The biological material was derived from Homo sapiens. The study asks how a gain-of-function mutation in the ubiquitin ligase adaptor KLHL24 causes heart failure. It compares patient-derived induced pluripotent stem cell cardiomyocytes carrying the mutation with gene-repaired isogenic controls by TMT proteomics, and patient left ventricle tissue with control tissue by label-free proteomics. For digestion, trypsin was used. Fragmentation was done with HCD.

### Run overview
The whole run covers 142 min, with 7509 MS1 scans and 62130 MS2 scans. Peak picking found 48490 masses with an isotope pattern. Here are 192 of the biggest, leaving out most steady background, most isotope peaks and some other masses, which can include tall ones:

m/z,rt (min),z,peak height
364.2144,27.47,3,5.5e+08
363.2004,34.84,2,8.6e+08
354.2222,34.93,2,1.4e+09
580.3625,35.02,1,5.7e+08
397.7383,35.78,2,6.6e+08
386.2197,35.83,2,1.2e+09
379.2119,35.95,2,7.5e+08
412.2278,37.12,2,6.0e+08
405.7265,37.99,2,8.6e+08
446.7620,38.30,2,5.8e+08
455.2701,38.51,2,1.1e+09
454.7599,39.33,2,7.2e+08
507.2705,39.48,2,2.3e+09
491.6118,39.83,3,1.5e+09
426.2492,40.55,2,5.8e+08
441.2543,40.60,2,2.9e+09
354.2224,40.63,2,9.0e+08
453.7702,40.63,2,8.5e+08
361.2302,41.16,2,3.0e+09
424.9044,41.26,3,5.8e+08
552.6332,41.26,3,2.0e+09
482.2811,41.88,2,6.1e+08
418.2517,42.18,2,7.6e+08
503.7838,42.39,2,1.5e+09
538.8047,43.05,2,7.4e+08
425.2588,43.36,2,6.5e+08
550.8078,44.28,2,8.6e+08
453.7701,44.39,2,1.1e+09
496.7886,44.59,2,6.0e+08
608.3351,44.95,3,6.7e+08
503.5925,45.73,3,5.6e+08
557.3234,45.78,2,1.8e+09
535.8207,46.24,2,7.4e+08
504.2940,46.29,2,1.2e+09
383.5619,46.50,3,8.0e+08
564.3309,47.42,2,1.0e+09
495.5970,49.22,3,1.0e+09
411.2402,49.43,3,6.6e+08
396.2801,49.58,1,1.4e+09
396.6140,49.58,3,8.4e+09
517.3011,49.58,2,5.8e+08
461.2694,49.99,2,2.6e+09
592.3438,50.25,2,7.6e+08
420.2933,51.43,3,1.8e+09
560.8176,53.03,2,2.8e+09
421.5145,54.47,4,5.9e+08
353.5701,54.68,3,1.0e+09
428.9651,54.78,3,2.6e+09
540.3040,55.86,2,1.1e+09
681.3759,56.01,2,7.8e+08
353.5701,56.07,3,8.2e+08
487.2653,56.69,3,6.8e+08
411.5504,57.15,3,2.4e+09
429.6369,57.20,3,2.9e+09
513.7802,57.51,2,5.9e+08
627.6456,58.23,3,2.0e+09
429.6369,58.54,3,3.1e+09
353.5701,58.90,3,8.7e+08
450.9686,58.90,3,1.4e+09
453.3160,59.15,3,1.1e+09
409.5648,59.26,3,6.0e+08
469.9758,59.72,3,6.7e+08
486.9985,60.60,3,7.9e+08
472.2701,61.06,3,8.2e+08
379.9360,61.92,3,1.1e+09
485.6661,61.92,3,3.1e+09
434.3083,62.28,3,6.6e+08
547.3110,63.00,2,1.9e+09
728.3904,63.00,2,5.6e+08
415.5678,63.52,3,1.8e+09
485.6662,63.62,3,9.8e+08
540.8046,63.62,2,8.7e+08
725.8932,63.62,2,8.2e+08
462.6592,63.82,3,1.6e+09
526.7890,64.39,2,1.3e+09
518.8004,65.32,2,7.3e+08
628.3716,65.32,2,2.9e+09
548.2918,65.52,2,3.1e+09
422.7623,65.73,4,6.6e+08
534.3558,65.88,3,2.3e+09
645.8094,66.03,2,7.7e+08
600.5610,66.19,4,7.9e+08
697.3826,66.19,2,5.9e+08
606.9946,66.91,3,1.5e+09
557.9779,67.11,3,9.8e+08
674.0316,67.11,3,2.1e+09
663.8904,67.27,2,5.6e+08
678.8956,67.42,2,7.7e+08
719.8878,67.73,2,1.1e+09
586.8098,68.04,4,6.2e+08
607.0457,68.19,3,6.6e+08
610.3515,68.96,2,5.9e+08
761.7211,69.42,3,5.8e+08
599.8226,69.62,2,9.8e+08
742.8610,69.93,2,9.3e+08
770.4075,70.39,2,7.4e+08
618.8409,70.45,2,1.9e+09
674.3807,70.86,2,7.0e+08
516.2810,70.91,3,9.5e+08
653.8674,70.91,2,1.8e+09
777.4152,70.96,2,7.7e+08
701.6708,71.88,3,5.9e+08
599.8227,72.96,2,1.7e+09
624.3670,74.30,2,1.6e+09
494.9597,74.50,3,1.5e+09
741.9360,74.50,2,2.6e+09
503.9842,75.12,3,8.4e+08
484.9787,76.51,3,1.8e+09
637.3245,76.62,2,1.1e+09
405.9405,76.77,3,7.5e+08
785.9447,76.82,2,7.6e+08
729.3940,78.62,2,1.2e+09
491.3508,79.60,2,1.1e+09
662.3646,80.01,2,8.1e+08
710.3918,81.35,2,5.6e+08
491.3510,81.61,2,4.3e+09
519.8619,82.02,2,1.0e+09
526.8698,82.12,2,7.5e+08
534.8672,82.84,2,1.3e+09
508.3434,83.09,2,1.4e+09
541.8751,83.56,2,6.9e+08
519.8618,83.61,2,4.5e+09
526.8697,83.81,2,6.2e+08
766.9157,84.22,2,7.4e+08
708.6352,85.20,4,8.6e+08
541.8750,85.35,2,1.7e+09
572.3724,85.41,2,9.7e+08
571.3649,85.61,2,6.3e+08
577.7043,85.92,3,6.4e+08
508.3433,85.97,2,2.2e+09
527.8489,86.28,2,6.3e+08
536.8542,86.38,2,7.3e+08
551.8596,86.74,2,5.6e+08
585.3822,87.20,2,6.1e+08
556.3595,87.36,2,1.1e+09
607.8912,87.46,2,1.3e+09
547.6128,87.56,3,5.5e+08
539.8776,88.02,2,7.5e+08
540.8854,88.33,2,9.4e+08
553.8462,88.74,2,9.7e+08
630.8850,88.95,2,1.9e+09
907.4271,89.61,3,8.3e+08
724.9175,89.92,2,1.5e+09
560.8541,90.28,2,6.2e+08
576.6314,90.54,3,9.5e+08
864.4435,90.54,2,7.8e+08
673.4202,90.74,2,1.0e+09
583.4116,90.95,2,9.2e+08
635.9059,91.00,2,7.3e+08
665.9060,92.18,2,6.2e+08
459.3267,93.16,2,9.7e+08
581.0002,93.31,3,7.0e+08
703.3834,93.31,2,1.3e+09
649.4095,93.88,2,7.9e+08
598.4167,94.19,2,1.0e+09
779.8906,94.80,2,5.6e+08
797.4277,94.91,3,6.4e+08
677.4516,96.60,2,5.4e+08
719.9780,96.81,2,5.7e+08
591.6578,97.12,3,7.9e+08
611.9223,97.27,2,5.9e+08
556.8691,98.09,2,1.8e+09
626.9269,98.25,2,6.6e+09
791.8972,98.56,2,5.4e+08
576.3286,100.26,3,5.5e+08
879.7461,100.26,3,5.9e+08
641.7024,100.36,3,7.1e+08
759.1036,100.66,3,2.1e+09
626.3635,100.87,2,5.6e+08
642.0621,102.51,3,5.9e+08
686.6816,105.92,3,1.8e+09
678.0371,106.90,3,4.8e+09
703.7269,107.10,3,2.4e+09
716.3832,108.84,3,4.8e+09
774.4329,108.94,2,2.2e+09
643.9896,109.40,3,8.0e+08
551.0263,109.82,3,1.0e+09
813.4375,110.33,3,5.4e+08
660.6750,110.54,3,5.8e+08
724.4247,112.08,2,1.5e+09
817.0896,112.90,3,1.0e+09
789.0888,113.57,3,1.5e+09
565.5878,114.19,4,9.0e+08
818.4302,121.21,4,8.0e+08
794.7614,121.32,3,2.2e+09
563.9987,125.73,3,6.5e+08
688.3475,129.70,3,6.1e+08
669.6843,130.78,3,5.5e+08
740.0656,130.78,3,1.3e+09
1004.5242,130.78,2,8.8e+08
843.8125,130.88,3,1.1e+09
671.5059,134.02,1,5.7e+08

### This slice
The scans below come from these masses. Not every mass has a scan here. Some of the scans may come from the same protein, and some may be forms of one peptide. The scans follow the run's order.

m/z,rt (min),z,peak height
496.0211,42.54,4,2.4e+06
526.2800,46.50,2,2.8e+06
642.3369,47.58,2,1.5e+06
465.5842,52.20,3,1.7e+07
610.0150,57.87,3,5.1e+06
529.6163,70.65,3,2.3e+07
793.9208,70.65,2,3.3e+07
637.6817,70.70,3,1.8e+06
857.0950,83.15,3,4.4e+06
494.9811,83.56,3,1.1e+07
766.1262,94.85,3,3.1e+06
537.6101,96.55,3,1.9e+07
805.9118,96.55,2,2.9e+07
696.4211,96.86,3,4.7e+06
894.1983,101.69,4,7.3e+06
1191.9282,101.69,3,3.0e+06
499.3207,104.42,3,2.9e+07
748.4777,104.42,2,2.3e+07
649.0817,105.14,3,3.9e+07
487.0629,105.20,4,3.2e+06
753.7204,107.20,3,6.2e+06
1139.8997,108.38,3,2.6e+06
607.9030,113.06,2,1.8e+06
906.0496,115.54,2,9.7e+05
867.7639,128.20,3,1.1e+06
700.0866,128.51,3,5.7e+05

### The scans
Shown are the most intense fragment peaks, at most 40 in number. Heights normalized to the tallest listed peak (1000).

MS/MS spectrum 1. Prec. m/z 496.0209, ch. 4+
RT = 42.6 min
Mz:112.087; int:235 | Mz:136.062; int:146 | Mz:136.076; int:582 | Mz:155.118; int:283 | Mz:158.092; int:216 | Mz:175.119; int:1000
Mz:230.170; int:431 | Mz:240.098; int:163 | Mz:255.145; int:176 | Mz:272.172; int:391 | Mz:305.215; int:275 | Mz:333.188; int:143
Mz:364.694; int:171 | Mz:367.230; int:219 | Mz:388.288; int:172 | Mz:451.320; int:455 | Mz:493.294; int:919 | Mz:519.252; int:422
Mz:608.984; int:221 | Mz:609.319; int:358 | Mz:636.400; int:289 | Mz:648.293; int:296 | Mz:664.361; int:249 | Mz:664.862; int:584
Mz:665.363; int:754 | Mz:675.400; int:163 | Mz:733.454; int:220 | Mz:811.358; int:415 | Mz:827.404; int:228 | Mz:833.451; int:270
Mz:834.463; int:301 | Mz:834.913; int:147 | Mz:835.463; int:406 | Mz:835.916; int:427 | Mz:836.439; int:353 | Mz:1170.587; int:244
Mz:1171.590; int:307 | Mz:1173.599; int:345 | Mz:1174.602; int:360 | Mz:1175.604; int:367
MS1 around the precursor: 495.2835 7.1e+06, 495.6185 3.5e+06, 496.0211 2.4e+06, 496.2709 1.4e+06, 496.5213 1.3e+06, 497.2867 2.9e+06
Identified fragments: 175.12: y1; 272.17: y2; 364.69: y6(2+); 158.09: y1-NH3; 255.15: y2-NH3; 112.09: imm R-NH3; 305.22: tag ion
Peptide call: (tmtpro)-K(tmtpro)EEEENGERPR (confidence 0.90)
From: PHD finger protein 14 (PHF14, O94880)

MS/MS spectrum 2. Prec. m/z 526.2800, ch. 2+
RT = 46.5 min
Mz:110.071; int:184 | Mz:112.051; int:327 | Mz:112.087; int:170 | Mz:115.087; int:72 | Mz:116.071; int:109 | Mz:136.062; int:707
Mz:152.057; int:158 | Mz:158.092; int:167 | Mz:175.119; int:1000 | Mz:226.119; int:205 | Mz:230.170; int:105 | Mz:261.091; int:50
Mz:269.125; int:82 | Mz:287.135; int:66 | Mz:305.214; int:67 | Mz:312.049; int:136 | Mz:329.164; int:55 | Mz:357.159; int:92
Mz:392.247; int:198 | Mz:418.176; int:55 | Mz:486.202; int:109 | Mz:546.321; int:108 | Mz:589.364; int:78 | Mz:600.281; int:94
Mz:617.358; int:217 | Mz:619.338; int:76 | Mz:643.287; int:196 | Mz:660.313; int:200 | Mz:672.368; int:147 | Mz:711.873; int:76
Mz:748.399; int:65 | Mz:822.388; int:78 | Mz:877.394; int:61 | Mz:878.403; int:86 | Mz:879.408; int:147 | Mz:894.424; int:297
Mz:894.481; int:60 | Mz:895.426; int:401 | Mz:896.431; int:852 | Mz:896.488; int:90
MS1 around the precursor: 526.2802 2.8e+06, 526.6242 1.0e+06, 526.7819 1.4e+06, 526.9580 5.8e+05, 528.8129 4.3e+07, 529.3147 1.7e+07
Identified fragments: 175.12: y1; 660.31: y6; 392.25: b1; 546.32: b3; 617.36: b4; 748.40: b5; 158.09: y1-NH3; 287.14: y2-NH3; 418.18: y3-NH3; 643.29: y6-NH3; 589.36: a4; 226.12: internal PGA; 357.16: internal PGAM; 486.20: internal PGAME; 112.09: imm R-NH3; 305.21: tag ion
Peptide call: (tmtpro)-SPGAMER (confidence 0.99)
From: Focal adhesion kinase 1 (PTK2, Q05397)

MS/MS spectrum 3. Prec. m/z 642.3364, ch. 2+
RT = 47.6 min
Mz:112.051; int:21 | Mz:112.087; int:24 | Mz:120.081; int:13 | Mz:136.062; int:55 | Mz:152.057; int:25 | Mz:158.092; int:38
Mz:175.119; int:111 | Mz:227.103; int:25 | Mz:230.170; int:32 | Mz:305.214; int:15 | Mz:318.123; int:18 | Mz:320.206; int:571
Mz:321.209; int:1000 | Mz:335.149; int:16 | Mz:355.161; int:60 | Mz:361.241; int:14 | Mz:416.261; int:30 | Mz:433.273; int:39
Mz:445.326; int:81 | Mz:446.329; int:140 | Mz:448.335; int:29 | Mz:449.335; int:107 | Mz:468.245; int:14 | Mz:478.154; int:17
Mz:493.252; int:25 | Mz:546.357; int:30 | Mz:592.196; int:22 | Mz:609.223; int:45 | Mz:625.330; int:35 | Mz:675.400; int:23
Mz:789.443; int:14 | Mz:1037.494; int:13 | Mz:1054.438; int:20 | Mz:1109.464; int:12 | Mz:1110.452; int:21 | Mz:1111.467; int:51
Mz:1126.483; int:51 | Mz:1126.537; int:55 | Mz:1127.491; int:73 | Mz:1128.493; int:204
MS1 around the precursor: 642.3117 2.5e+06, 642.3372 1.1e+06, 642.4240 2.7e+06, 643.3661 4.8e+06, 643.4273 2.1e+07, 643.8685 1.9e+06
Identified fragments: 175.12: y1; 493.25: y4; 433.27: b1; 158.09: y1-NH3; 112.09: imm R-NH3; 120.08: imm F; 305.21: tag ion
Peptide call: (tmtpro)-QQTEGNFR (confidence 0.90)
From: Transcription elongation factor A protein-like 7 (TCEAL7, Q9BRU2)
Probably mixed in: (tmtpro)-GAIENC(cam)C(cam)R (2+), giving 335.15: y2; 546.36: b3; 609.22: y4; 675.40: b4; 789.44: b5

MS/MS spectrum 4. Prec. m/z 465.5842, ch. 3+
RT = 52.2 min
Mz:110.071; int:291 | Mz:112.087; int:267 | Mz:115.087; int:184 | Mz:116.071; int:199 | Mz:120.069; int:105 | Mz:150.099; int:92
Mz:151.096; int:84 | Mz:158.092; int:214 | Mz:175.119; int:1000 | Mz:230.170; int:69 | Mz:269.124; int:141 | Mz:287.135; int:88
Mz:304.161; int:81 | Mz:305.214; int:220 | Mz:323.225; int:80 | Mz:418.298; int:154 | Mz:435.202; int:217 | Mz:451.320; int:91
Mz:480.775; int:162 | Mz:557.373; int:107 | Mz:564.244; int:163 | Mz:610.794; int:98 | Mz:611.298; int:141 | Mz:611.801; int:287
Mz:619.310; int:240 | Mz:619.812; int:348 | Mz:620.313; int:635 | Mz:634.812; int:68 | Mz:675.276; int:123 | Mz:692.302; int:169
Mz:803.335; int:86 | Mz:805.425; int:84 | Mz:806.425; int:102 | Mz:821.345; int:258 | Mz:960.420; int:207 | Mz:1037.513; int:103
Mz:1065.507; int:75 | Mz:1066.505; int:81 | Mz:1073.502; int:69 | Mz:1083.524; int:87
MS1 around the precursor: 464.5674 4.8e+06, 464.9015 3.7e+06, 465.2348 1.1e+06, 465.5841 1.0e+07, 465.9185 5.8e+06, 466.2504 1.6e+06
Identified fragments: 175.12: y1; 304.16: y2; 435.20: y3; 564.24: y4; 692.30: y5; 821.35: y6; 418.30: b1; 480.78: b5(2+); 158.09: y1-NH3; 287.14: y2-NH3; 675.28: y5-NH3; 803.34: y6-H2O; 960.42: y7-NH3; 557.37: b2-NH3; 112.09: imm R-NH3; 305.21: tag ion
Peptide call: (tmtpro)-LREQEMER (confidence 0.99)
From: Pleckstrin homology-like domain family B member 2 (PHLDB2, Q86SQ0) (or a close relative)

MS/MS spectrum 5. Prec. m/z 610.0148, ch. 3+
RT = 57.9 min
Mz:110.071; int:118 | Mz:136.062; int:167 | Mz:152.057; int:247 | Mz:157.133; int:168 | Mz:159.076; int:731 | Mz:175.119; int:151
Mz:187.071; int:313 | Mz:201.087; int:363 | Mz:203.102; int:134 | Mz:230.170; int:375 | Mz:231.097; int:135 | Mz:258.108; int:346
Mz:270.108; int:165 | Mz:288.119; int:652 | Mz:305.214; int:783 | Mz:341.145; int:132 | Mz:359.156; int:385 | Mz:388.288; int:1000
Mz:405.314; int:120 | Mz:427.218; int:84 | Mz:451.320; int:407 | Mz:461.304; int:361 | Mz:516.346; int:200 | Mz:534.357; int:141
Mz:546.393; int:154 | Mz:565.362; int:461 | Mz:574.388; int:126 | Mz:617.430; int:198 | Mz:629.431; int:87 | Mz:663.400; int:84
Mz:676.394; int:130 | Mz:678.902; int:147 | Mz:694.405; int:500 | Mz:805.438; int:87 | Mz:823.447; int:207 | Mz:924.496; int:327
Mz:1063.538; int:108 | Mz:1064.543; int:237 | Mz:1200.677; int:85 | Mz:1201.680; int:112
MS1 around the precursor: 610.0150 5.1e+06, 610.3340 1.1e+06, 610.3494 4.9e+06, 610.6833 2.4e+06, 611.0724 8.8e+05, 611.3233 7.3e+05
Identified fragments: 451.32: y1; 565.36: y2; 694.41: y3; 823.45: y4; 924.50: y5; 678.90: y6(2+); 159.08: b2; 288.12: b3; 359.16: b4; 676.39: y3-H2O; 805.44: y4-H2O; 270.11: b3-H2O; 341.15: b4-H2O; 187.07: internal GE; 201.09: internal EA; 203.10: internal TE-CO; 231.10: internal TE; 258.11: internal GEA; 516.35: internal K(tmtpro)T-H2O; 534.36: internal K(tmtpro)T; 546.39: internal LK(tmtpro); 617.43: internal ALK(tmtpro); 663.40: internal K(tmtpro)TE; 305.21: tag ion
Peptide call: TGEALK(tmtpro)TEENK(tmtpro) (confidence 0.99)
From: Apoptosis inhibitor 5 (API5, Q9BZZ5)

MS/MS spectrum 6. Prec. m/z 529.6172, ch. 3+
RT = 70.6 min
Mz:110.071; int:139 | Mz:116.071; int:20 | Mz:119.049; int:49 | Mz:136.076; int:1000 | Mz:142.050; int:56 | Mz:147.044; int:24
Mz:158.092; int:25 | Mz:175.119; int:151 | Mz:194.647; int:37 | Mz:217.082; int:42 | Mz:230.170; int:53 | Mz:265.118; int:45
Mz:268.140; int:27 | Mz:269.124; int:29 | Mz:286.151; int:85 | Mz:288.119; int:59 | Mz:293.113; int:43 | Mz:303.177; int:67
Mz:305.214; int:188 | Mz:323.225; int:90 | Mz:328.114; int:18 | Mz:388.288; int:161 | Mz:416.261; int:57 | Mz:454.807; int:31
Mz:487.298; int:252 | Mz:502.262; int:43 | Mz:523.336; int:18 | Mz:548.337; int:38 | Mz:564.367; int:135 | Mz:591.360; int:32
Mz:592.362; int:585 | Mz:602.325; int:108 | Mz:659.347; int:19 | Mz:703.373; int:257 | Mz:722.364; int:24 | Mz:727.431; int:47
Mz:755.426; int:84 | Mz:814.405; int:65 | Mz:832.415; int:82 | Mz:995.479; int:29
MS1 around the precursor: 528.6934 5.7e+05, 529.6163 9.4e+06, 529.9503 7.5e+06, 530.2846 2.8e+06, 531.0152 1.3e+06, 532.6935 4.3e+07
Identified fragments: 175.12: y1; 502.26: y4; 722.36: b4; 158.09: y1-NH3; 286.15: y2-H2O; 110.07: imm H; 305.21: tag ion
Peptide call: (tmtpro)-DSNTLHLPTER (confidence 0.90)
From: Serine/threonine-protein kinase SIK3 (SIK3, Q9Y2K2)

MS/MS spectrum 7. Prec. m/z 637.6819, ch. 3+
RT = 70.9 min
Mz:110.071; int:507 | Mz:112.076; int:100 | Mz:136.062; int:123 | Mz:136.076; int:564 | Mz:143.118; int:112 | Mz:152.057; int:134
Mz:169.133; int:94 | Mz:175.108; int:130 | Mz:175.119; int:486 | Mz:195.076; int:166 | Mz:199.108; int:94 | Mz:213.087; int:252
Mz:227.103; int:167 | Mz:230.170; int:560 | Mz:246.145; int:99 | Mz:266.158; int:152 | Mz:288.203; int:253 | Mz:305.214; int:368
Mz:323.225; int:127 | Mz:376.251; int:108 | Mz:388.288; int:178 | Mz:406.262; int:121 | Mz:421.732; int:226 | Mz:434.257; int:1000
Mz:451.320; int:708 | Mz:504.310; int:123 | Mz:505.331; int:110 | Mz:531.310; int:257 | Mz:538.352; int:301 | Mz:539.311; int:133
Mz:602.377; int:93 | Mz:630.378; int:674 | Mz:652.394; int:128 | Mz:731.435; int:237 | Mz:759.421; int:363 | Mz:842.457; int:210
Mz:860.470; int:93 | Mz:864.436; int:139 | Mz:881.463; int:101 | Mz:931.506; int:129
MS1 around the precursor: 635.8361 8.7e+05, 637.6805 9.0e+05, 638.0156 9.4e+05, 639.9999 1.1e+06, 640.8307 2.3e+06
Identified fragments: 451.32: y1; 538.35: y2; 652.39: y3; 881.46: y5; 434.26: b1; 531.31: b2; 630.38: b3; 759.42: b4; 860.47: b5; 931.51: b6; 864.44: y5-NH3; 842.46: b5-H2O; 406.26: a1; 602.38: a3; 305.21: tag ion
Peptide call: (tmtpro)-EPVETAVDNNSK(tmtpro) (confidence 0.99)
From: Anamorsin (CIAPIN1, Q6FI81)

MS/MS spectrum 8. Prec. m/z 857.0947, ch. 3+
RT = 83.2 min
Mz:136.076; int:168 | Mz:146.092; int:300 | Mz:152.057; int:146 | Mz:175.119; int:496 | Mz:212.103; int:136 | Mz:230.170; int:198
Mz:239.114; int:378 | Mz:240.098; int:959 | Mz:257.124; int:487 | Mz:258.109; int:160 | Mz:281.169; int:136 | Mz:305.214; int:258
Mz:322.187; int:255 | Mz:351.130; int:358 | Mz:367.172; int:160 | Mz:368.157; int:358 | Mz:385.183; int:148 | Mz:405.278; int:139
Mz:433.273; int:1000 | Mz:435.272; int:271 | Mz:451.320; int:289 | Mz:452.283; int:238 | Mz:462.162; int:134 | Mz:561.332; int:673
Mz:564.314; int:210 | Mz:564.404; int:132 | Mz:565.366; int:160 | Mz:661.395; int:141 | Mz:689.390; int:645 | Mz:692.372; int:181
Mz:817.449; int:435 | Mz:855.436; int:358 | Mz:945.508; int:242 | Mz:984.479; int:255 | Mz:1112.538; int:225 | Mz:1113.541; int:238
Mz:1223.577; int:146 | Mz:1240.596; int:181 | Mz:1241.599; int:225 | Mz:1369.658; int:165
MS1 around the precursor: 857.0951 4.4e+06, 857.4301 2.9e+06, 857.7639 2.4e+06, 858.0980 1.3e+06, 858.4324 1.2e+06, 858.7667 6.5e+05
Identified fragments: 175.12: y1; 322.19: y2; 435.27: y3; 564.31: y4; 692.37: y5; 855.44: y6; 984.48: y7; 1112.54: y8; 1240.60: y9; 433.27: b1; 561.33: b2; 689.39: b3; 817.45: b4; 945.51: b5; 1223.58: y9-NH3; 405.28: a1; 661.40: a3; 240.10: internal QE-H2O; 257.12: internal QQ; 258.11: internal QE; 385.18: internal QQQ; 136.08: imm Y; 305.21: tag ion; 1113.54: y8 13C; 1241.60: y9 13C
Peptide call: (tmtpro)-QQQQQQQQQQEYQELFR (confidence 0.99)
From: Serine/threonine-protein kinase SIK3 (SIK3, Q9Y2K2)

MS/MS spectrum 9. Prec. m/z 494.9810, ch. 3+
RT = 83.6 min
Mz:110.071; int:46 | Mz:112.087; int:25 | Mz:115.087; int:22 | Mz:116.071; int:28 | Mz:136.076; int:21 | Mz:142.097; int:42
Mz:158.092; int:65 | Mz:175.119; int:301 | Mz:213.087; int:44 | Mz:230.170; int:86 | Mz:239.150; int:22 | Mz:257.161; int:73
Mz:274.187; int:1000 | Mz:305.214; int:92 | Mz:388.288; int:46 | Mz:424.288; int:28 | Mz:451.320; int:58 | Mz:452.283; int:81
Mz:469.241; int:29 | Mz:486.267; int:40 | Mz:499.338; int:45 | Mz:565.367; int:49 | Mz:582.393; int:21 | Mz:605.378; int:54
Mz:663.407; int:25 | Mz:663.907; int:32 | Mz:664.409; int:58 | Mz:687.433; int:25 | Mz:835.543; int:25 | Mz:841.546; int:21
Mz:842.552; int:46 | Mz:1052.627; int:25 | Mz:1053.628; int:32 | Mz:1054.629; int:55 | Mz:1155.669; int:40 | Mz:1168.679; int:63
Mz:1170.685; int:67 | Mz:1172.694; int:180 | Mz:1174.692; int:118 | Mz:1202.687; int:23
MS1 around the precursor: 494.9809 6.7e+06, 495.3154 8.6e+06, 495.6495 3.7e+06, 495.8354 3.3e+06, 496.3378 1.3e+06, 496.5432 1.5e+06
Identified fragments: 175.12: y1; 274.19: y2; 486.27: y4; 452.28: b1; 565.37: b2; 499.34: b3(2+); 605.38: b5(2+); 158.09: y1-NH3; 257.16: y2-NH3; 469.24: y4-NH3; 424.29: a1; 213.09: internal PD; 112.09: imm R-NH3; 305.21: tag ion
Peptide call: (tmtpro)-FLK(tmtpro)PDVR (confidence 0.99)
From: Focal adhesion kinase 1 (PTK2, Q05397)

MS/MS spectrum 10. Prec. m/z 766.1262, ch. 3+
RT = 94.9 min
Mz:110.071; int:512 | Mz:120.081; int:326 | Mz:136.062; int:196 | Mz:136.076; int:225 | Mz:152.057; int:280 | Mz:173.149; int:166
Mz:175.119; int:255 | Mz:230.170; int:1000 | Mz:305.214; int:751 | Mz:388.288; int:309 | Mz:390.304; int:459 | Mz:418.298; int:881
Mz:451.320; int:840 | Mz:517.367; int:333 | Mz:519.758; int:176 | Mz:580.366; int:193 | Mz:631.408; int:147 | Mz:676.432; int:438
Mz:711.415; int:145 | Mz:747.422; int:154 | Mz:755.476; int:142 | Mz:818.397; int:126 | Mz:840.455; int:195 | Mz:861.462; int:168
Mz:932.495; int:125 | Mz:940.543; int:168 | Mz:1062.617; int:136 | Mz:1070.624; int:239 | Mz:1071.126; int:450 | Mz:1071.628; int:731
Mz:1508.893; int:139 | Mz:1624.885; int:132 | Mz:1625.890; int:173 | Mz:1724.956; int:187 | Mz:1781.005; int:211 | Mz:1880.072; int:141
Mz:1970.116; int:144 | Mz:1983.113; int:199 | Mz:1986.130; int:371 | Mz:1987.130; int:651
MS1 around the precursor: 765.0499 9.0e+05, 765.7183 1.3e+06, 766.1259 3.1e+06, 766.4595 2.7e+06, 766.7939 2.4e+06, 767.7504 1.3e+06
Identified fragments: 451.32: y1; 676.43: y3; 418.30: b1; 517.37: b2; 631.41: b3; 390.30: a1; 120.08: imm F; 305.21: tag ion
Peptide call: (tmtpro)-LVNGTSQSFIIRPQK(tmtpro) (confidence 0.90)
From: Focal adhesion kinase 1 (PTK2, Q05397)

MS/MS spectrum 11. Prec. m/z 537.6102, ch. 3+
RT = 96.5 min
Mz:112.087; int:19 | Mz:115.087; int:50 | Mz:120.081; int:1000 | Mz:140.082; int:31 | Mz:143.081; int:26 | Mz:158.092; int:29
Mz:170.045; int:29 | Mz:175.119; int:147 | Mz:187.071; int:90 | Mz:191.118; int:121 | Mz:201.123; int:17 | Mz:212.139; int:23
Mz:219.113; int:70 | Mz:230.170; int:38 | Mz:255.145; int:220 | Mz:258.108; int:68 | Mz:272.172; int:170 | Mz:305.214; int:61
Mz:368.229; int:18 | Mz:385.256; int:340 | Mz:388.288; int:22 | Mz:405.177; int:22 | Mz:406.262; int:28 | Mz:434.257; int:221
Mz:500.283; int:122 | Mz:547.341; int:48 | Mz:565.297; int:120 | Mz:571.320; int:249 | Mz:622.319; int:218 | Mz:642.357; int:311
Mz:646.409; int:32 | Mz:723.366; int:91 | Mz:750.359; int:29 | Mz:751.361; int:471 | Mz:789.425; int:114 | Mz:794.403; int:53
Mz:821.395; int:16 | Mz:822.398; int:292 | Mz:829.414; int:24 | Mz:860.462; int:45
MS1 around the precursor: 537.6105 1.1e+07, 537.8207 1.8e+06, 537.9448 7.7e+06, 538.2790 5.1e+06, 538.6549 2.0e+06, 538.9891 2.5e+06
Identified fragments: 175.12: y1; 272.17: y2; 385.26: y3; 500.28: y4; 571.32: y5; 642.36: y6; 789.43: y7; 860.46: y8; 434.26: b1; 565.30: b2; 622.32: b3; 751.36: b4; 822.40: b5; 158.09: y1-NH3; 255.15: y2-NH3; 368.23: y3-NH3; 406.26: a1; 723.37: a4; 794.40: a5; 115.09: internal AA-CO; 143.08: internal AA; 187.07: internal GE; 191.12: internal AF-CO; 219.11: internal AF; 258.11: internal GEA; 405.18: internal GEAF; 112.09: imm R-NH3; 120.08: imm F; 305.21: tag ion
Peptide call: (tmtpro)-EMGEAFAADIPR (confidence 0.99)
From: AP-2 complex subunit alpha-1 (AP2A1, O95782)

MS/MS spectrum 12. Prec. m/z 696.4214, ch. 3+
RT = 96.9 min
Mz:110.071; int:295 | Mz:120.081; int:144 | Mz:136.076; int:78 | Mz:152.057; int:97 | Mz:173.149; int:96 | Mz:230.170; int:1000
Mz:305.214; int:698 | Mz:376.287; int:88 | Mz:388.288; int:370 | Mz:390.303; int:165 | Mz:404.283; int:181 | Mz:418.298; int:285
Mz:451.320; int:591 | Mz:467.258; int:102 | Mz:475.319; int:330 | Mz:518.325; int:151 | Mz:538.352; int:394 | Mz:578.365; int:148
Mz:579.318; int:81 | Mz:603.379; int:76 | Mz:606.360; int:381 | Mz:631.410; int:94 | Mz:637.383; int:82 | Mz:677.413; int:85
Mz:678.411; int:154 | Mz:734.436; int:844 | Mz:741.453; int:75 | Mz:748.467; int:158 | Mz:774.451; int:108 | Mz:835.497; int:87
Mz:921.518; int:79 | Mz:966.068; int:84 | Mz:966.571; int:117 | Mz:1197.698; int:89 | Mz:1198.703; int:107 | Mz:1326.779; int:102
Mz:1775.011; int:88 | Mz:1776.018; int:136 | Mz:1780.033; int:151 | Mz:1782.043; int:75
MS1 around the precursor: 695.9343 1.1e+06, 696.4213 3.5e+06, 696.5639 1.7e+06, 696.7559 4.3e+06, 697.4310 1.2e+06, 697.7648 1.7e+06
Identified fragments: 451.32: y1; 637.38: y3; 734.44: y4; 741.45: y8(2+); 418.30: b1; 475.32: b2; 606.36: b3; 774.45: b5; 921.52: b6; 677.41: b7(2+); 390.30: a1; 578.37: a3; 748.47: internal PAFK(tmtpro); 120.08: imm F; 305.21: tag ion
Peptide call: (tmtpro)-LGMPAFK(tmtpro)PGEK(tmtpro) (confidence 0.99)
From: Anamorsin (CIAPIN1, Q6FI81)

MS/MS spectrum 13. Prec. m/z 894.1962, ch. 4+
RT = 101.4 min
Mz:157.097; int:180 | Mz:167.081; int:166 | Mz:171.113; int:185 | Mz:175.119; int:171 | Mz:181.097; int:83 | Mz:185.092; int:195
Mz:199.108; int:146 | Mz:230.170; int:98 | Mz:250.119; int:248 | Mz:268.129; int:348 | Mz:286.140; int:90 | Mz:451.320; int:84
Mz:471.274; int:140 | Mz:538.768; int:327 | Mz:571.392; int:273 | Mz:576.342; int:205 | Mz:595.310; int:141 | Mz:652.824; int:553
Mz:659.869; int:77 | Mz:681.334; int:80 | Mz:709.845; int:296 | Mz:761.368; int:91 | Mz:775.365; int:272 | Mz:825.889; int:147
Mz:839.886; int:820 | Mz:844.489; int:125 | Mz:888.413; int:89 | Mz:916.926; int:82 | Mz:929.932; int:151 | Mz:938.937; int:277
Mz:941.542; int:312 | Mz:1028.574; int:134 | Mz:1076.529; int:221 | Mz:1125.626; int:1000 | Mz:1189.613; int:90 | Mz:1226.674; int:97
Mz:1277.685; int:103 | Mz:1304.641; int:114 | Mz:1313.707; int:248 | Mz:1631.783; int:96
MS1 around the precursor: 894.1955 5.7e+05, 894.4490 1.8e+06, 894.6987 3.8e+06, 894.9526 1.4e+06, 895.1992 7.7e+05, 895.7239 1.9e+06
Identified fragments: 175.12: y1; 571.39: y5; 844.49: y8; 941.54: y9; 471.27: y9(2+); 1028.57: y10; 1125.63: y11; 1226.67: y12; 1313.71: y13; 576.34: b2; 1076.53: b7; 538.77: b7(2+); 1189.61: b8; 595.31: b8(2+); 1304.64: b9; 652.82: b9(2+); 681.33: b10(2+); 709.85: b11(2+); 775.37: b12(2+); 839.89: b13(2+); 888.41: b14(2+); 938.94: b15(2+); 929.93: b15-H2O(2+); 157.10: internal PS-CO; 167.08: internal PS-H2O; 171.11: internal LG; 181.10: internal PT-H2O; 185.09: internal PS; 199.11: internal PT; 286.14: internal IN(deam)G
Peptide call: (tmtpro)-RDPSSNDIN(deam)GGMEPTPSTVSTPSPSADLLGLR (confidence 0.99)
From: AP-2 complex subunit alpha-1 (AP2A1, O95782)

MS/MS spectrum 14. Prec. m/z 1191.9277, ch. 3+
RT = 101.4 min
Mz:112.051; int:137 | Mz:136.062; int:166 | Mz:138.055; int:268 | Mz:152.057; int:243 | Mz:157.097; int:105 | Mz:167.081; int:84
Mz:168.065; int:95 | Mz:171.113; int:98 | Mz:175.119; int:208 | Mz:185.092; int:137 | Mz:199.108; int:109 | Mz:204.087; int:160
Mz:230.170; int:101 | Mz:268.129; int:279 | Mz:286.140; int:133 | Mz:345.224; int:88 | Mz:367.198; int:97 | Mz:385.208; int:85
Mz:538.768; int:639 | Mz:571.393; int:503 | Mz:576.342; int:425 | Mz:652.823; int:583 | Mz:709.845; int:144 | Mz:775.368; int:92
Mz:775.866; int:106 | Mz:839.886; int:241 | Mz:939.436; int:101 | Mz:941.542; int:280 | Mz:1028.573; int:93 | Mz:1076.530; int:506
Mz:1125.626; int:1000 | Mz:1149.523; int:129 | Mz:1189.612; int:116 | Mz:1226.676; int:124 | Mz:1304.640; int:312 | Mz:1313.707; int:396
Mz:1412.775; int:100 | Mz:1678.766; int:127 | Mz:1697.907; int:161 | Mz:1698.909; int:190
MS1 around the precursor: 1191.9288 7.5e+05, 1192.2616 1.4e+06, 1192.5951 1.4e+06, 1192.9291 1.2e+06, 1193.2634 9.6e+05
Same neutral mass as scan 13, in a different charge state and at about the same time. Recurring here: scan 13's b13(2+), y1, y5, y9, y10, y11, y12 and y13.
Identified fragments: 175.12: y1; 345.22: y3; 571.39: y5; 941.54: y9; 1028.57: y10; 1125.63: y11; 1226.68: y12; 1313.71: y13; 1412.78: y14; 1697.91: y17; 576.34: b2; 1076.53: b7; 538.77: b7(2+); 1189.61: b8; 1304.64: b9; 652.82: b9(2+); 709.85: b11(2+); 775.37: b12(2+); 1678.77: b13; 839.89: b13(2+); 157.10: internal PS-CO; 167.08: internal PS-H2O; 171.11: internal LG; 185.09: internal PS; 199.11: internal PT; 286.14: internal IN(deam)G; 385.21: internal PSTV; 775.87: b12(2+) 13C; 1698.91: y17 13C
Peptide call: (tmtpro)-RDPSSNDIN(deam)GGMEPTPSTVSTPSPSADLLGLR (confidence 0.99)
From: AP-2 complex subunit alpha-1 (AP2A1, O95782)

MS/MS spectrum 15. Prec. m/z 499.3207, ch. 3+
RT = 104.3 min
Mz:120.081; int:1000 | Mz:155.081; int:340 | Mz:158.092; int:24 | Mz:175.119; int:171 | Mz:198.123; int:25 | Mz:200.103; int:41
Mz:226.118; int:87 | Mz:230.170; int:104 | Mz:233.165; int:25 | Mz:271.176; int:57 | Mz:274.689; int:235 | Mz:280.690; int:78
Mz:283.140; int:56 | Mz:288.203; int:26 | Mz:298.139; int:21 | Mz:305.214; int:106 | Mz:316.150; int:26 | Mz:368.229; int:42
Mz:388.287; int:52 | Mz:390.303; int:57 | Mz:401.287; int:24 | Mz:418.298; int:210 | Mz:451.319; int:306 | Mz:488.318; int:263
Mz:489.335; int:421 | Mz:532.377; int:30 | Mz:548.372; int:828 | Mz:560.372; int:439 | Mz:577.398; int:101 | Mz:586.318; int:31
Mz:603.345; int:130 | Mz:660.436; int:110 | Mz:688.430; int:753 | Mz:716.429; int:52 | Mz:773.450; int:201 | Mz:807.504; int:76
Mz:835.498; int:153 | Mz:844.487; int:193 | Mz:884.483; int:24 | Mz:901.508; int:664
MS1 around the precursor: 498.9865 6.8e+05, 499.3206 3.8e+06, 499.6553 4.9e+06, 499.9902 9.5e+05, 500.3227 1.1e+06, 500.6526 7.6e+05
Identified fragments: 451.32: y1; 548.37: y2; 274.69: y2(2+); 418.30: b1; 489.34: b2; 560.37: b3; 688.43: b4; 835.50: b5; 390.30: a1; 532.38: a3; 660.44: a4; 807.50: a5; 200.10: internal AQ; 120.08: imm F; 305.21: tag ion
Peptide call: (tmtpro)-LAAQFIPK(tmtpro) (confidence 0.99)
From: Apoptosis inhibitor 5 (API5, Q9BZZ5)

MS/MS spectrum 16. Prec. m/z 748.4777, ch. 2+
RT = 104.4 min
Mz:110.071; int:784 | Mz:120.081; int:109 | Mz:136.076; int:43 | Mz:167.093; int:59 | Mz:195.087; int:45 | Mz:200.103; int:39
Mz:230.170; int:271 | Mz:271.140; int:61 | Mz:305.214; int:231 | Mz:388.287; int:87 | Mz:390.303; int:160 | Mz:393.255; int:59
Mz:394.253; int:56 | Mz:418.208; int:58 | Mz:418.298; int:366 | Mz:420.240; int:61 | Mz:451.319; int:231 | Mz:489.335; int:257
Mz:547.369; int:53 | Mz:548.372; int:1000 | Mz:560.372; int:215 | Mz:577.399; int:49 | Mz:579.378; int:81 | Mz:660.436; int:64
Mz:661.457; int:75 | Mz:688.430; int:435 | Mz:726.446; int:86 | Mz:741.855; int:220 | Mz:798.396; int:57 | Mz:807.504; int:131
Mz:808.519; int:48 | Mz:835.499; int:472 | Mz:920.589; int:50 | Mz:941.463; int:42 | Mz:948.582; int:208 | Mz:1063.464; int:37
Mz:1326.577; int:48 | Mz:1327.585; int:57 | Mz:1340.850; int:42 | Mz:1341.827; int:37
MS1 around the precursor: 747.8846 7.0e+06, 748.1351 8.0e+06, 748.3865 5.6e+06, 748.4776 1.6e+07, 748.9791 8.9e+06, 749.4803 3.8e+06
The same neutral mass as scan 15, at another charge and at about the same time. Recurring here: scan 15's b1, b2, b3, b4, b5, y1 and y2.
Identified fragments: 451.32: y1; 548.37: y2; 661.46: y3; 808.52: y4; 418.30: b1; 489.34: b2; 560.37: b3; 688.43: b4; 835.50: b5; 948.58: b6; 390.30: a1; 660.44: a4; 807.50: a5; 920.59: a6; 200.10: internal AQ; 271.14: internal AAQ; 418.21: internal AAQF; 120.08: imm F; 305.21: tag ion
Peptide call: (tmtpro)-LAAQFIPK(tmtpro) (confidence 0.99)
From: Apoptosis inhibitor 5 (API5, Q9BZZ5)

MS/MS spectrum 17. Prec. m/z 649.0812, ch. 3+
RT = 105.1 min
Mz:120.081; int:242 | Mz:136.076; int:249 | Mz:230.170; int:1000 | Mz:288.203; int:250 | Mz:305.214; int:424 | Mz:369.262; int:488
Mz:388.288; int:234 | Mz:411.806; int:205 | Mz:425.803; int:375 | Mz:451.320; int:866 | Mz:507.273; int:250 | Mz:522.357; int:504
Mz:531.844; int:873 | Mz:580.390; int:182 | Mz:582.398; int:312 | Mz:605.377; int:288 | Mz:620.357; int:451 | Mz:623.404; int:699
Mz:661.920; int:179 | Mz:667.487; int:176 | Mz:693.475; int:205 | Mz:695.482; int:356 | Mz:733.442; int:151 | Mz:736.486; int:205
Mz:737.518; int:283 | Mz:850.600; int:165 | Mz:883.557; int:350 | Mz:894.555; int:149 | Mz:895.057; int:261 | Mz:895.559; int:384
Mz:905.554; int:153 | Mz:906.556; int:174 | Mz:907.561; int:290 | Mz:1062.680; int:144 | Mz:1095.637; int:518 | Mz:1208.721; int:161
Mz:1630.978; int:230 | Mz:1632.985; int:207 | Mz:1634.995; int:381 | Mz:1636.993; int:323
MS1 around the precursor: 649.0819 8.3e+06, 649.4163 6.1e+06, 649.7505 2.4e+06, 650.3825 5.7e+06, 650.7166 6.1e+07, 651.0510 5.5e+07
Identified fragments: 451.32: y1; 522.36: y2; 623.40: y3; 736.49: y4; 883.56: y5; 1095.64: y7; 1208.72: y8; 737.52: b1; 369.26: b1(2+); 850.60: b2; 425.80: b2(2+); 1062.68: b4; 531.84: b4(2+); 605.38: b5(2+); 661.92: b6(2+); 120.08: imm F; 305.21: tag ion
Peptide call: (tmtpro)-K(tmtpro)LPDFLTAK(tmtpro) (confidence 0.99)
From: Apoptosis inhibitor 5 (API5, Q9BZZ5)

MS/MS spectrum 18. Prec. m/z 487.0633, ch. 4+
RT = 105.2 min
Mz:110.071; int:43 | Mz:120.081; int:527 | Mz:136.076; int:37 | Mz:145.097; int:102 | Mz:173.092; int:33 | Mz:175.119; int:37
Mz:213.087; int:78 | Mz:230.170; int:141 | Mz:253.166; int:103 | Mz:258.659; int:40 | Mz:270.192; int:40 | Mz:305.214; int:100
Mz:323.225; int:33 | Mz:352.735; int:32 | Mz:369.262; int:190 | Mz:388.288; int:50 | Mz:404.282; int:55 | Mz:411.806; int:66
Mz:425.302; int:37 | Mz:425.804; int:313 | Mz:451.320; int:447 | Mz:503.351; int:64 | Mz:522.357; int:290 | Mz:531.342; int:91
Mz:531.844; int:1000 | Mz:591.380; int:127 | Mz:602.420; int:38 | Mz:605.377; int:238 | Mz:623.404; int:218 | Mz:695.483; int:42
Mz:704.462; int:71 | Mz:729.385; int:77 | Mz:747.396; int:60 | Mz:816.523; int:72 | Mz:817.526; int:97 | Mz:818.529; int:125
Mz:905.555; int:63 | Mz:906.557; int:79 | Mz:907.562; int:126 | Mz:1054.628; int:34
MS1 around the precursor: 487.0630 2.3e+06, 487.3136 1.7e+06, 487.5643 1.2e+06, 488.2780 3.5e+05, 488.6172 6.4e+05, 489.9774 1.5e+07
Same neutral mass as scan 17, at another charge and at about the same time. The peaks in common include scan 17's b1(2+), b2(2+), b4(2+), b5(2+), y1, y2 and y3.
Identified fragments: 451.32: y1; 522.36: y2; 623.40: y3; 369.26: b1(2+); 425.80: b2(2+); 531.84: b4(2+); 605.38: b5(2+); 253.17: y2-NH3(2+); 145.10: internal TA-CO; 173.09: internal TA; 213.09: internal PD; 120.08: imm F; 305.21: tag ion
Peptide call: (tmtpro)-K(tmtpro)LPDFLTAK(tmtpro) (confidence 0.99)
From: Apoptosis inhibitor 5 (API5, Q9BZZ5)

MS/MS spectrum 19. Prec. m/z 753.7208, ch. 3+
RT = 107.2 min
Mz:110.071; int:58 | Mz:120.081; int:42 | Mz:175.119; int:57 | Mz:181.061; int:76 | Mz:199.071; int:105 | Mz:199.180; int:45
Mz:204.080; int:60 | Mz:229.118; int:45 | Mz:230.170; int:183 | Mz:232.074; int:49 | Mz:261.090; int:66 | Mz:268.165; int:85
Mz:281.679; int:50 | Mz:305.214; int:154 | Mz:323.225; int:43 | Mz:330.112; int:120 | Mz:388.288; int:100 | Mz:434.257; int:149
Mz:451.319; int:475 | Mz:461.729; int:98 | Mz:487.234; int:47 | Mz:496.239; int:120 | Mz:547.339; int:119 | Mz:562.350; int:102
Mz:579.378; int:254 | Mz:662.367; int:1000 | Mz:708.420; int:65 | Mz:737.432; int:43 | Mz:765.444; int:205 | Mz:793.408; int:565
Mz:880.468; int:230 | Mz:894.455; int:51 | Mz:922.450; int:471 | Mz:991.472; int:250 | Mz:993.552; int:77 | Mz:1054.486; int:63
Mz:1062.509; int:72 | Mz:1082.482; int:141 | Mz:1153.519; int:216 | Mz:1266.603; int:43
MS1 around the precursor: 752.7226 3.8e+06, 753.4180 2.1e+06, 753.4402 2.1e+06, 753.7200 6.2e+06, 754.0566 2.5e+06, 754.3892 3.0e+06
Identified fragments: 451.32: y1; 579.38: y2; 708.42: y3; 765.44: y4; 880.47: y5; 993.55: y6; 434.26: b1; 547.34: b2; 662.37: b3; 793.41: b4; 922.45: b5; 1082.48: b6; 1153.52: b7; 1266.60: b8; 562.35: y2-NH3; 281.68: y2-NH3(2+); 894.46: a5; 1054.49: a6; 204.08: internal C(cam)A-CO; 229.12: internal LD; 232.07: internal C(cam)A; 261.09: internal ME; 305.21: tag ion
Peptide call: (tmtpro)-ELDMEC(cam)ALLDGEQK(tmtpro) (confidence 0.99)
From: Pleckstrin homology-like domain family B member 2 (PHLDB2, Q86SQ0)

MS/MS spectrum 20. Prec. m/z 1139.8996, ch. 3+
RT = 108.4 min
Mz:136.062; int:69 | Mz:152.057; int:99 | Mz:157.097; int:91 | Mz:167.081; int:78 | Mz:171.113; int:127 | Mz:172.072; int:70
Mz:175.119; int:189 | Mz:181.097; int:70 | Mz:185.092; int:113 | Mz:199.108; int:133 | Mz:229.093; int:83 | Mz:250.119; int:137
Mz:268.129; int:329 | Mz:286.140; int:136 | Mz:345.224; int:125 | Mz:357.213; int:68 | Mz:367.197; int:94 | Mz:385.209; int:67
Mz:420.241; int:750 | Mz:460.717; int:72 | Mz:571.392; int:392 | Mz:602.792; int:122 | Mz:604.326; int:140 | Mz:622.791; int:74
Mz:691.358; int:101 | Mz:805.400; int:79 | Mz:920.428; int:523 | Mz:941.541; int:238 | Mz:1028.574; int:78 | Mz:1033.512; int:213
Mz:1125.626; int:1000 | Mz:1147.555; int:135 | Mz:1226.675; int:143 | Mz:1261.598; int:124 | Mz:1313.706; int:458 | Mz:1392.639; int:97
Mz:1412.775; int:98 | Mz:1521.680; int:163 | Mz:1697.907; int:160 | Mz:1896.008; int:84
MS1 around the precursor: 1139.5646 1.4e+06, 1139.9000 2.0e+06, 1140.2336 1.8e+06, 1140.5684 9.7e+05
Identified fragments: 175.12: y1; 345.22: y3; 571.39: y5; 941.54: y9; 1028.57: y10; 1125.63: y11; 1226.68: y12; 1313.71: y13; 1412.78: y14; 1697.91: y17; 1896.01: y19; 420.24: b1; 604.33: b3; 691.36: b4; 805.40: b5; 920.43: b6; 1033.51: b7; 1147.56: b8; 1261.60: b10; 1392.64: b11; 1521.68: b12; 157.10: internal PS-CO; 167.08: internal PS-H2O; 171.11: internal LG; 172.07: internal NG; 181.10: internal PT-H2O; 185.09: internal PS; 199.11: internal PT; 229.09: internal NGG; 268.13: internal TPS-H2O; 286.14: internal TPS; 385.21: internal PSTV
Peptide call: (tmtpro)-DPSSNDINGGMEPTPSTVSTPSPSADLLGLR via the M+1 peak (confidence 0.99)
From: AP-2 complex subunit alpha-1 (AP2A1, O95782)

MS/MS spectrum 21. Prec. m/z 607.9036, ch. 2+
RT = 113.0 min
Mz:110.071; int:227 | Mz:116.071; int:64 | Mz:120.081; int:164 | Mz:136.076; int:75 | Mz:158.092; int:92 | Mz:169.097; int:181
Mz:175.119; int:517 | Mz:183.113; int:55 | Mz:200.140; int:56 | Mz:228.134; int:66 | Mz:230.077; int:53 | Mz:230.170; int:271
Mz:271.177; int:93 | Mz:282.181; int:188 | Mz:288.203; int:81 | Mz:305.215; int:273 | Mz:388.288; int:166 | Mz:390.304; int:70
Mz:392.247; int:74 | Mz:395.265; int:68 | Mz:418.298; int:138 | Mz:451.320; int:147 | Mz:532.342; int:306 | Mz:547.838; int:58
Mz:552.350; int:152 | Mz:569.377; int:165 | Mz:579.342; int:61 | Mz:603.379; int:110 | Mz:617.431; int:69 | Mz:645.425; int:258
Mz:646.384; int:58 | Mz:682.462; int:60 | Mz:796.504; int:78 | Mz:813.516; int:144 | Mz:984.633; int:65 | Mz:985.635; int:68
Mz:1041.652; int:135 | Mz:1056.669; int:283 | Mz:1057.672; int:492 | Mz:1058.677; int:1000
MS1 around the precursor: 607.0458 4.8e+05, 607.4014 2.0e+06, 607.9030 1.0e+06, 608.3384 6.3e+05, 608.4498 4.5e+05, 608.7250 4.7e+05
Identified fragments: 175.12: y1; 288.20: y2; 569.38: y5; 682.46: y6; 796.50: y7; 418.30: b1; 532.34: b2; 645.43: b3; 813.52: b5; 158.09: y1-NH3; 271.18: y2-NH3; 552.35: y5-NH3; 390.30: a1; 617.43: a3; 282.18: internal IPA; 395.27: internal IPAI; 305.22: tag ion
Peptide call: (tmtpro)-LNIPAILR via the M+1 peak (confidence 0.99)
From: PHD finger protein 14 (PHF14, O94880)

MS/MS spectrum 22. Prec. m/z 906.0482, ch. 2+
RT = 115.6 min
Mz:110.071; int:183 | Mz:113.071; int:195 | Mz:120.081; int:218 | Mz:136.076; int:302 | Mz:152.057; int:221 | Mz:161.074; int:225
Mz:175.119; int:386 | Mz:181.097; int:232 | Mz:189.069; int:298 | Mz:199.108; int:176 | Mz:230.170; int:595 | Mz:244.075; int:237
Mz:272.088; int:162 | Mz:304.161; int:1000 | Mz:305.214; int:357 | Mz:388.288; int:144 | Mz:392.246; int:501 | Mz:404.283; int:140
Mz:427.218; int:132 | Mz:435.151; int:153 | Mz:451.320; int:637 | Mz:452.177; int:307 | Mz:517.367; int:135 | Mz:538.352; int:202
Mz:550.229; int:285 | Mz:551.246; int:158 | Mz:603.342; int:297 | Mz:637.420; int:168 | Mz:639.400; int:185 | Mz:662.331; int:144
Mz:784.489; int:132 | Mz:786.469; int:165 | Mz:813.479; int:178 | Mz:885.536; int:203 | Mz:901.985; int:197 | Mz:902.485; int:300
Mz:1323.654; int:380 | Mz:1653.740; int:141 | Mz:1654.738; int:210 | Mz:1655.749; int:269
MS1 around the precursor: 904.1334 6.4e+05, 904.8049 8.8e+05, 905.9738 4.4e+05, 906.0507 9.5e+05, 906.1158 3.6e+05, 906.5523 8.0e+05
Identified fragments: 451.32: y1; 637.42: y3; 784.49: y4; 885.54: y5; 392.25: b1; 603.34: b3; 813.48: b5; 120.08: imm F; 305.21: tag ion
Peptide call: (tmtpro)-SPNPLLTFSVK(tmtpro) (confidence 0.99)
From: Pleckstrin homology-like domain family B member 2 (PHLDB2, Q86SQ0)

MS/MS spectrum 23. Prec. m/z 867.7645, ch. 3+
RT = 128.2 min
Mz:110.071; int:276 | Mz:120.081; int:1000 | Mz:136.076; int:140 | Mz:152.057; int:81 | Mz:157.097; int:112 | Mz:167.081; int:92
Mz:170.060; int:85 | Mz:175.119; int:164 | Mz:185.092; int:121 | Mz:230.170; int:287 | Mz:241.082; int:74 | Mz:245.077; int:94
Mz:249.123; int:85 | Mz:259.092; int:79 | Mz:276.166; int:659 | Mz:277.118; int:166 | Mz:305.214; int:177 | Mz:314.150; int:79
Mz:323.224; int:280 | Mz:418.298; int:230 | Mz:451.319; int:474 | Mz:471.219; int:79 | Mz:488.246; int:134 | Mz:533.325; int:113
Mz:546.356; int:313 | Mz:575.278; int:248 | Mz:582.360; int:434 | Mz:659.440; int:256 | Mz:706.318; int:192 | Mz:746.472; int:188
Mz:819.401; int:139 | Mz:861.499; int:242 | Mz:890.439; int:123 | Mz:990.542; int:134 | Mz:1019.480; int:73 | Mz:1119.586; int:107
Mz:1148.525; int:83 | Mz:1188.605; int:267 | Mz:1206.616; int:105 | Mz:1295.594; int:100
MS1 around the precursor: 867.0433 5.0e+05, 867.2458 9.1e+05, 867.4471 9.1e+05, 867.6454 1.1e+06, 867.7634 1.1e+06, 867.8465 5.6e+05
Identified fragments: 175.12: y1; 276.17: y2; 488.25: y4; 575.28: y5; 706.32: y6; 819.40: y7; 890.44: y8; 1019.48: y9; 1148.53: y10; 1295.59: y11; 418.30: b1; 546.36: b2; 659.44: b3; 746.47: b4; 861.50: b5; 990.54: b6; 1119.59: b7; 1206.62: b8; 471.22: y4-NH3; 1188.61: b8-H2O; 157.10: internal SP-CO; 167.08: internal SP-H2O; 185.09: internal SP; 241.08: internal EE-H2O; 245.08: internal DE; 249.12: internal FE-CO; 259.09: internal EE; 277.12: internal FE; 120.08: imm F; 305.21: tag ion
Peptide call: (tmtpro)-LQLSDEESVFEEALMSPDTR via the M+1 peak (confidence 0.99)
From: Pleckstrin homology-like domain family B member 2 (PHLDB2, Q86SQ0)

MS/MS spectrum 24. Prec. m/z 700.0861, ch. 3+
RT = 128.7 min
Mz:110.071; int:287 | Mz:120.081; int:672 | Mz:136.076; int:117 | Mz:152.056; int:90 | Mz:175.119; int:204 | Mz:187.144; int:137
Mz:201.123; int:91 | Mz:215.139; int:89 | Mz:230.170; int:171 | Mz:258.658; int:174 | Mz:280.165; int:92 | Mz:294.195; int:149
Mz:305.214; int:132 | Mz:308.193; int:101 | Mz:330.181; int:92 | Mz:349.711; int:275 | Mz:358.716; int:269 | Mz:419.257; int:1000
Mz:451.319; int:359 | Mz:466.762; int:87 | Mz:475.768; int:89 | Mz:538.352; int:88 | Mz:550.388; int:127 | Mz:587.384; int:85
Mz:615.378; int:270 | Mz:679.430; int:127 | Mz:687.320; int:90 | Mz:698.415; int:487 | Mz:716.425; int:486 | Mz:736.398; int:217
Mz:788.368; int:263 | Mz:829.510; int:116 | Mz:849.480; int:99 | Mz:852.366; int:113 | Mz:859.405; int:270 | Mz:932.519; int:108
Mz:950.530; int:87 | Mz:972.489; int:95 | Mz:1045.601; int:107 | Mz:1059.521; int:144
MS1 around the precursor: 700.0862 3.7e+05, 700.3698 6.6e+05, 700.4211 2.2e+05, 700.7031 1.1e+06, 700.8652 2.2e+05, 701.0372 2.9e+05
Identified fragments: 451.32: y1; 550.39: y2; 679.43: y3; 736.40: b4; 849.48: b5; 950.53: b6; 932.52: b6-H2O; 1045.60: b7-H2O; 305.21: tag ion
Peptide call: (tmtpro)-LC(cam)SALTLSGLVEVK(tmtpro) (confidence 0.90)
From: Anamorsin (CIAPIN1, Q6FI81)
Probably mixed in: (tmtpro)-NPVTIFSLATNEM(ox)WR (3+), giving 175.12: y1; 615.38: b3; 716.43: b4; 829.51: b5; 852.37: y6

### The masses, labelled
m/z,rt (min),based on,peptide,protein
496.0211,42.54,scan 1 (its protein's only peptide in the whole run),(tmtpro)-K(tmtpro)EEEENGERPR,PHF14 (rests on one peptide)
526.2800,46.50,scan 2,(tmtpro)-SPGAMER,PTK2
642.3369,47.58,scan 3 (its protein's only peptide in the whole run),(tmtpro)-QQTEGNFR,TCEAL7 (rests on one peptide)
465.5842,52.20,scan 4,(tmtpro)-LREQEMER,PHLDB2 (or a close relative)
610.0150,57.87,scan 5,TGEALK(tmtpro)TEENK(tmtpro),API5
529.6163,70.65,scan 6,(tmtpro)-DSNTLHLPTER,SIK3
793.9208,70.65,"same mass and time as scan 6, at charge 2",(tmtpro)-DSNTLHLPTER,SIK3
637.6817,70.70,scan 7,(tmtpro)-EPVETAVDNNSK(tmtpro),CIAPIN1
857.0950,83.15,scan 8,(tmtpro)-QQQQQQQQQQEYQELFR,SIK3
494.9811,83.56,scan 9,(tmtpro)-FLK(tmtpro)PDVR,PTK2
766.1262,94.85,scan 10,(tmtpro)-LVNGTSQSFIIRPQK(tmtpro),PTK2
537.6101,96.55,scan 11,(tmtpro)-EMGEAFAADIPR,AP2A1
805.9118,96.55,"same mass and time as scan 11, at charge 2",(tmtpro)-EMGEAFAADIPR,AP2A1
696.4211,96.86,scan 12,(tmtpro)-LGMPAFK(tmtpro)PGEK(tmtpro),CIAPIN1
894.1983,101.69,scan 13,(tmtpro)-RDPSSNDIN(deam)GGMEPTPSTVSTPSPSADLLGLR,AP2A1
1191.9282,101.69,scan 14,(tmtpro)-RDPSSNDIN(deam)GGMEPTPSTVSTPSPSADLLGLR,AP2A1
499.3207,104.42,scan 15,(tmtpro)-LAAQFIPK(tmtpro),API5
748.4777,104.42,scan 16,(tmtpro)-LAAQFIPK(tmtpro),API5
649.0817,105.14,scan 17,(tmtpro)-K(tmtpro)LPDFLTAK(tmtpro),API5
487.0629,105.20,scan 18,(tmtpro)-K(tmtpro)LPDFLTAK(tmtpro),API5
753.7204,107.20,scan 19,(tmtpro)-ELDMEC(cam)ALLDGEQK(tmtpro),PHLDB2
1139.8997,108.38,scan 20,(tmtpro)-DPSSNDINGGMEPTPSTVSTPSPSADLLGLR via the M+1 peak,AP2A1
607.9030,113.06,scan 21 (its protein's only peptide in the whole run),(tmtpro)-LNIPAILR via the M+1 peak,PHF14 (rests on one peptide)
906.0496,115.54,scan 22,(tmtpro)-SPNPLLTFSVK(tmtpro),PHLDB2
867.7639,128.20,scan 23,(tmtpro)-LQLSDEESVFEEALMSPDTR via the M+1 peak,PHLDB2
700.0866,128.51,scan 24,(tmtpro)-LC(cam)SALTLSGLVEVK(tmtpro),CIAPIN1

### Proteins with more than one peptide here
- Scans 1 and 21: 2 peptides of PHD finger protein 14 (PHF14, O94880). These scans cover residues 102-112 and 694-701 of its 948 residues.
- Scans 2, 9 and 10: 3 peptides of Focal adhesion kinase 1 (PTK2, Q05397). These scans cover residues 29-35, 350-364 and 832-838 of its 1052 residues.
- Scans 4, 19, 22 and 23: 4 peptides of Pleckstrin homology-like domain family B member 2 (PHLDB2, Q86SQ0). These scans cover residues 437-444, 486-505, 621-634 and 1208-1218 of its 1253 residues. 1 of the peptides could also come from a close relative.
- Scans 5, 15, 16, 17 and 18: 3 peptides of Apoptosis inhibitor 5 (API5, Q9BZZ5). These scans cover residues 44-51, 356-364 and 399-409 of its 524 residues.
- Scans 6 and 8: 2 peptides of Serine/threonine-protein kinase SIK3 (SIK3, Q9Y2K2). These scans cover residues 608-618 and 1004-1020 of its 1321 residues.
- Scans 7, 12 and 24: 3 peptides of Anamorsin (CIAPIN1, Q6FI81). These scans cover residues 97-108, 115-128 and 291-301 of its 312 residues.
- Scans 11, 13, 14 and 20: 3 peptides of AP-2 complex subunit alpha-1 (AP2A1, O95782). These scans cover residues 142-153 and 633-664 of its 977 residues.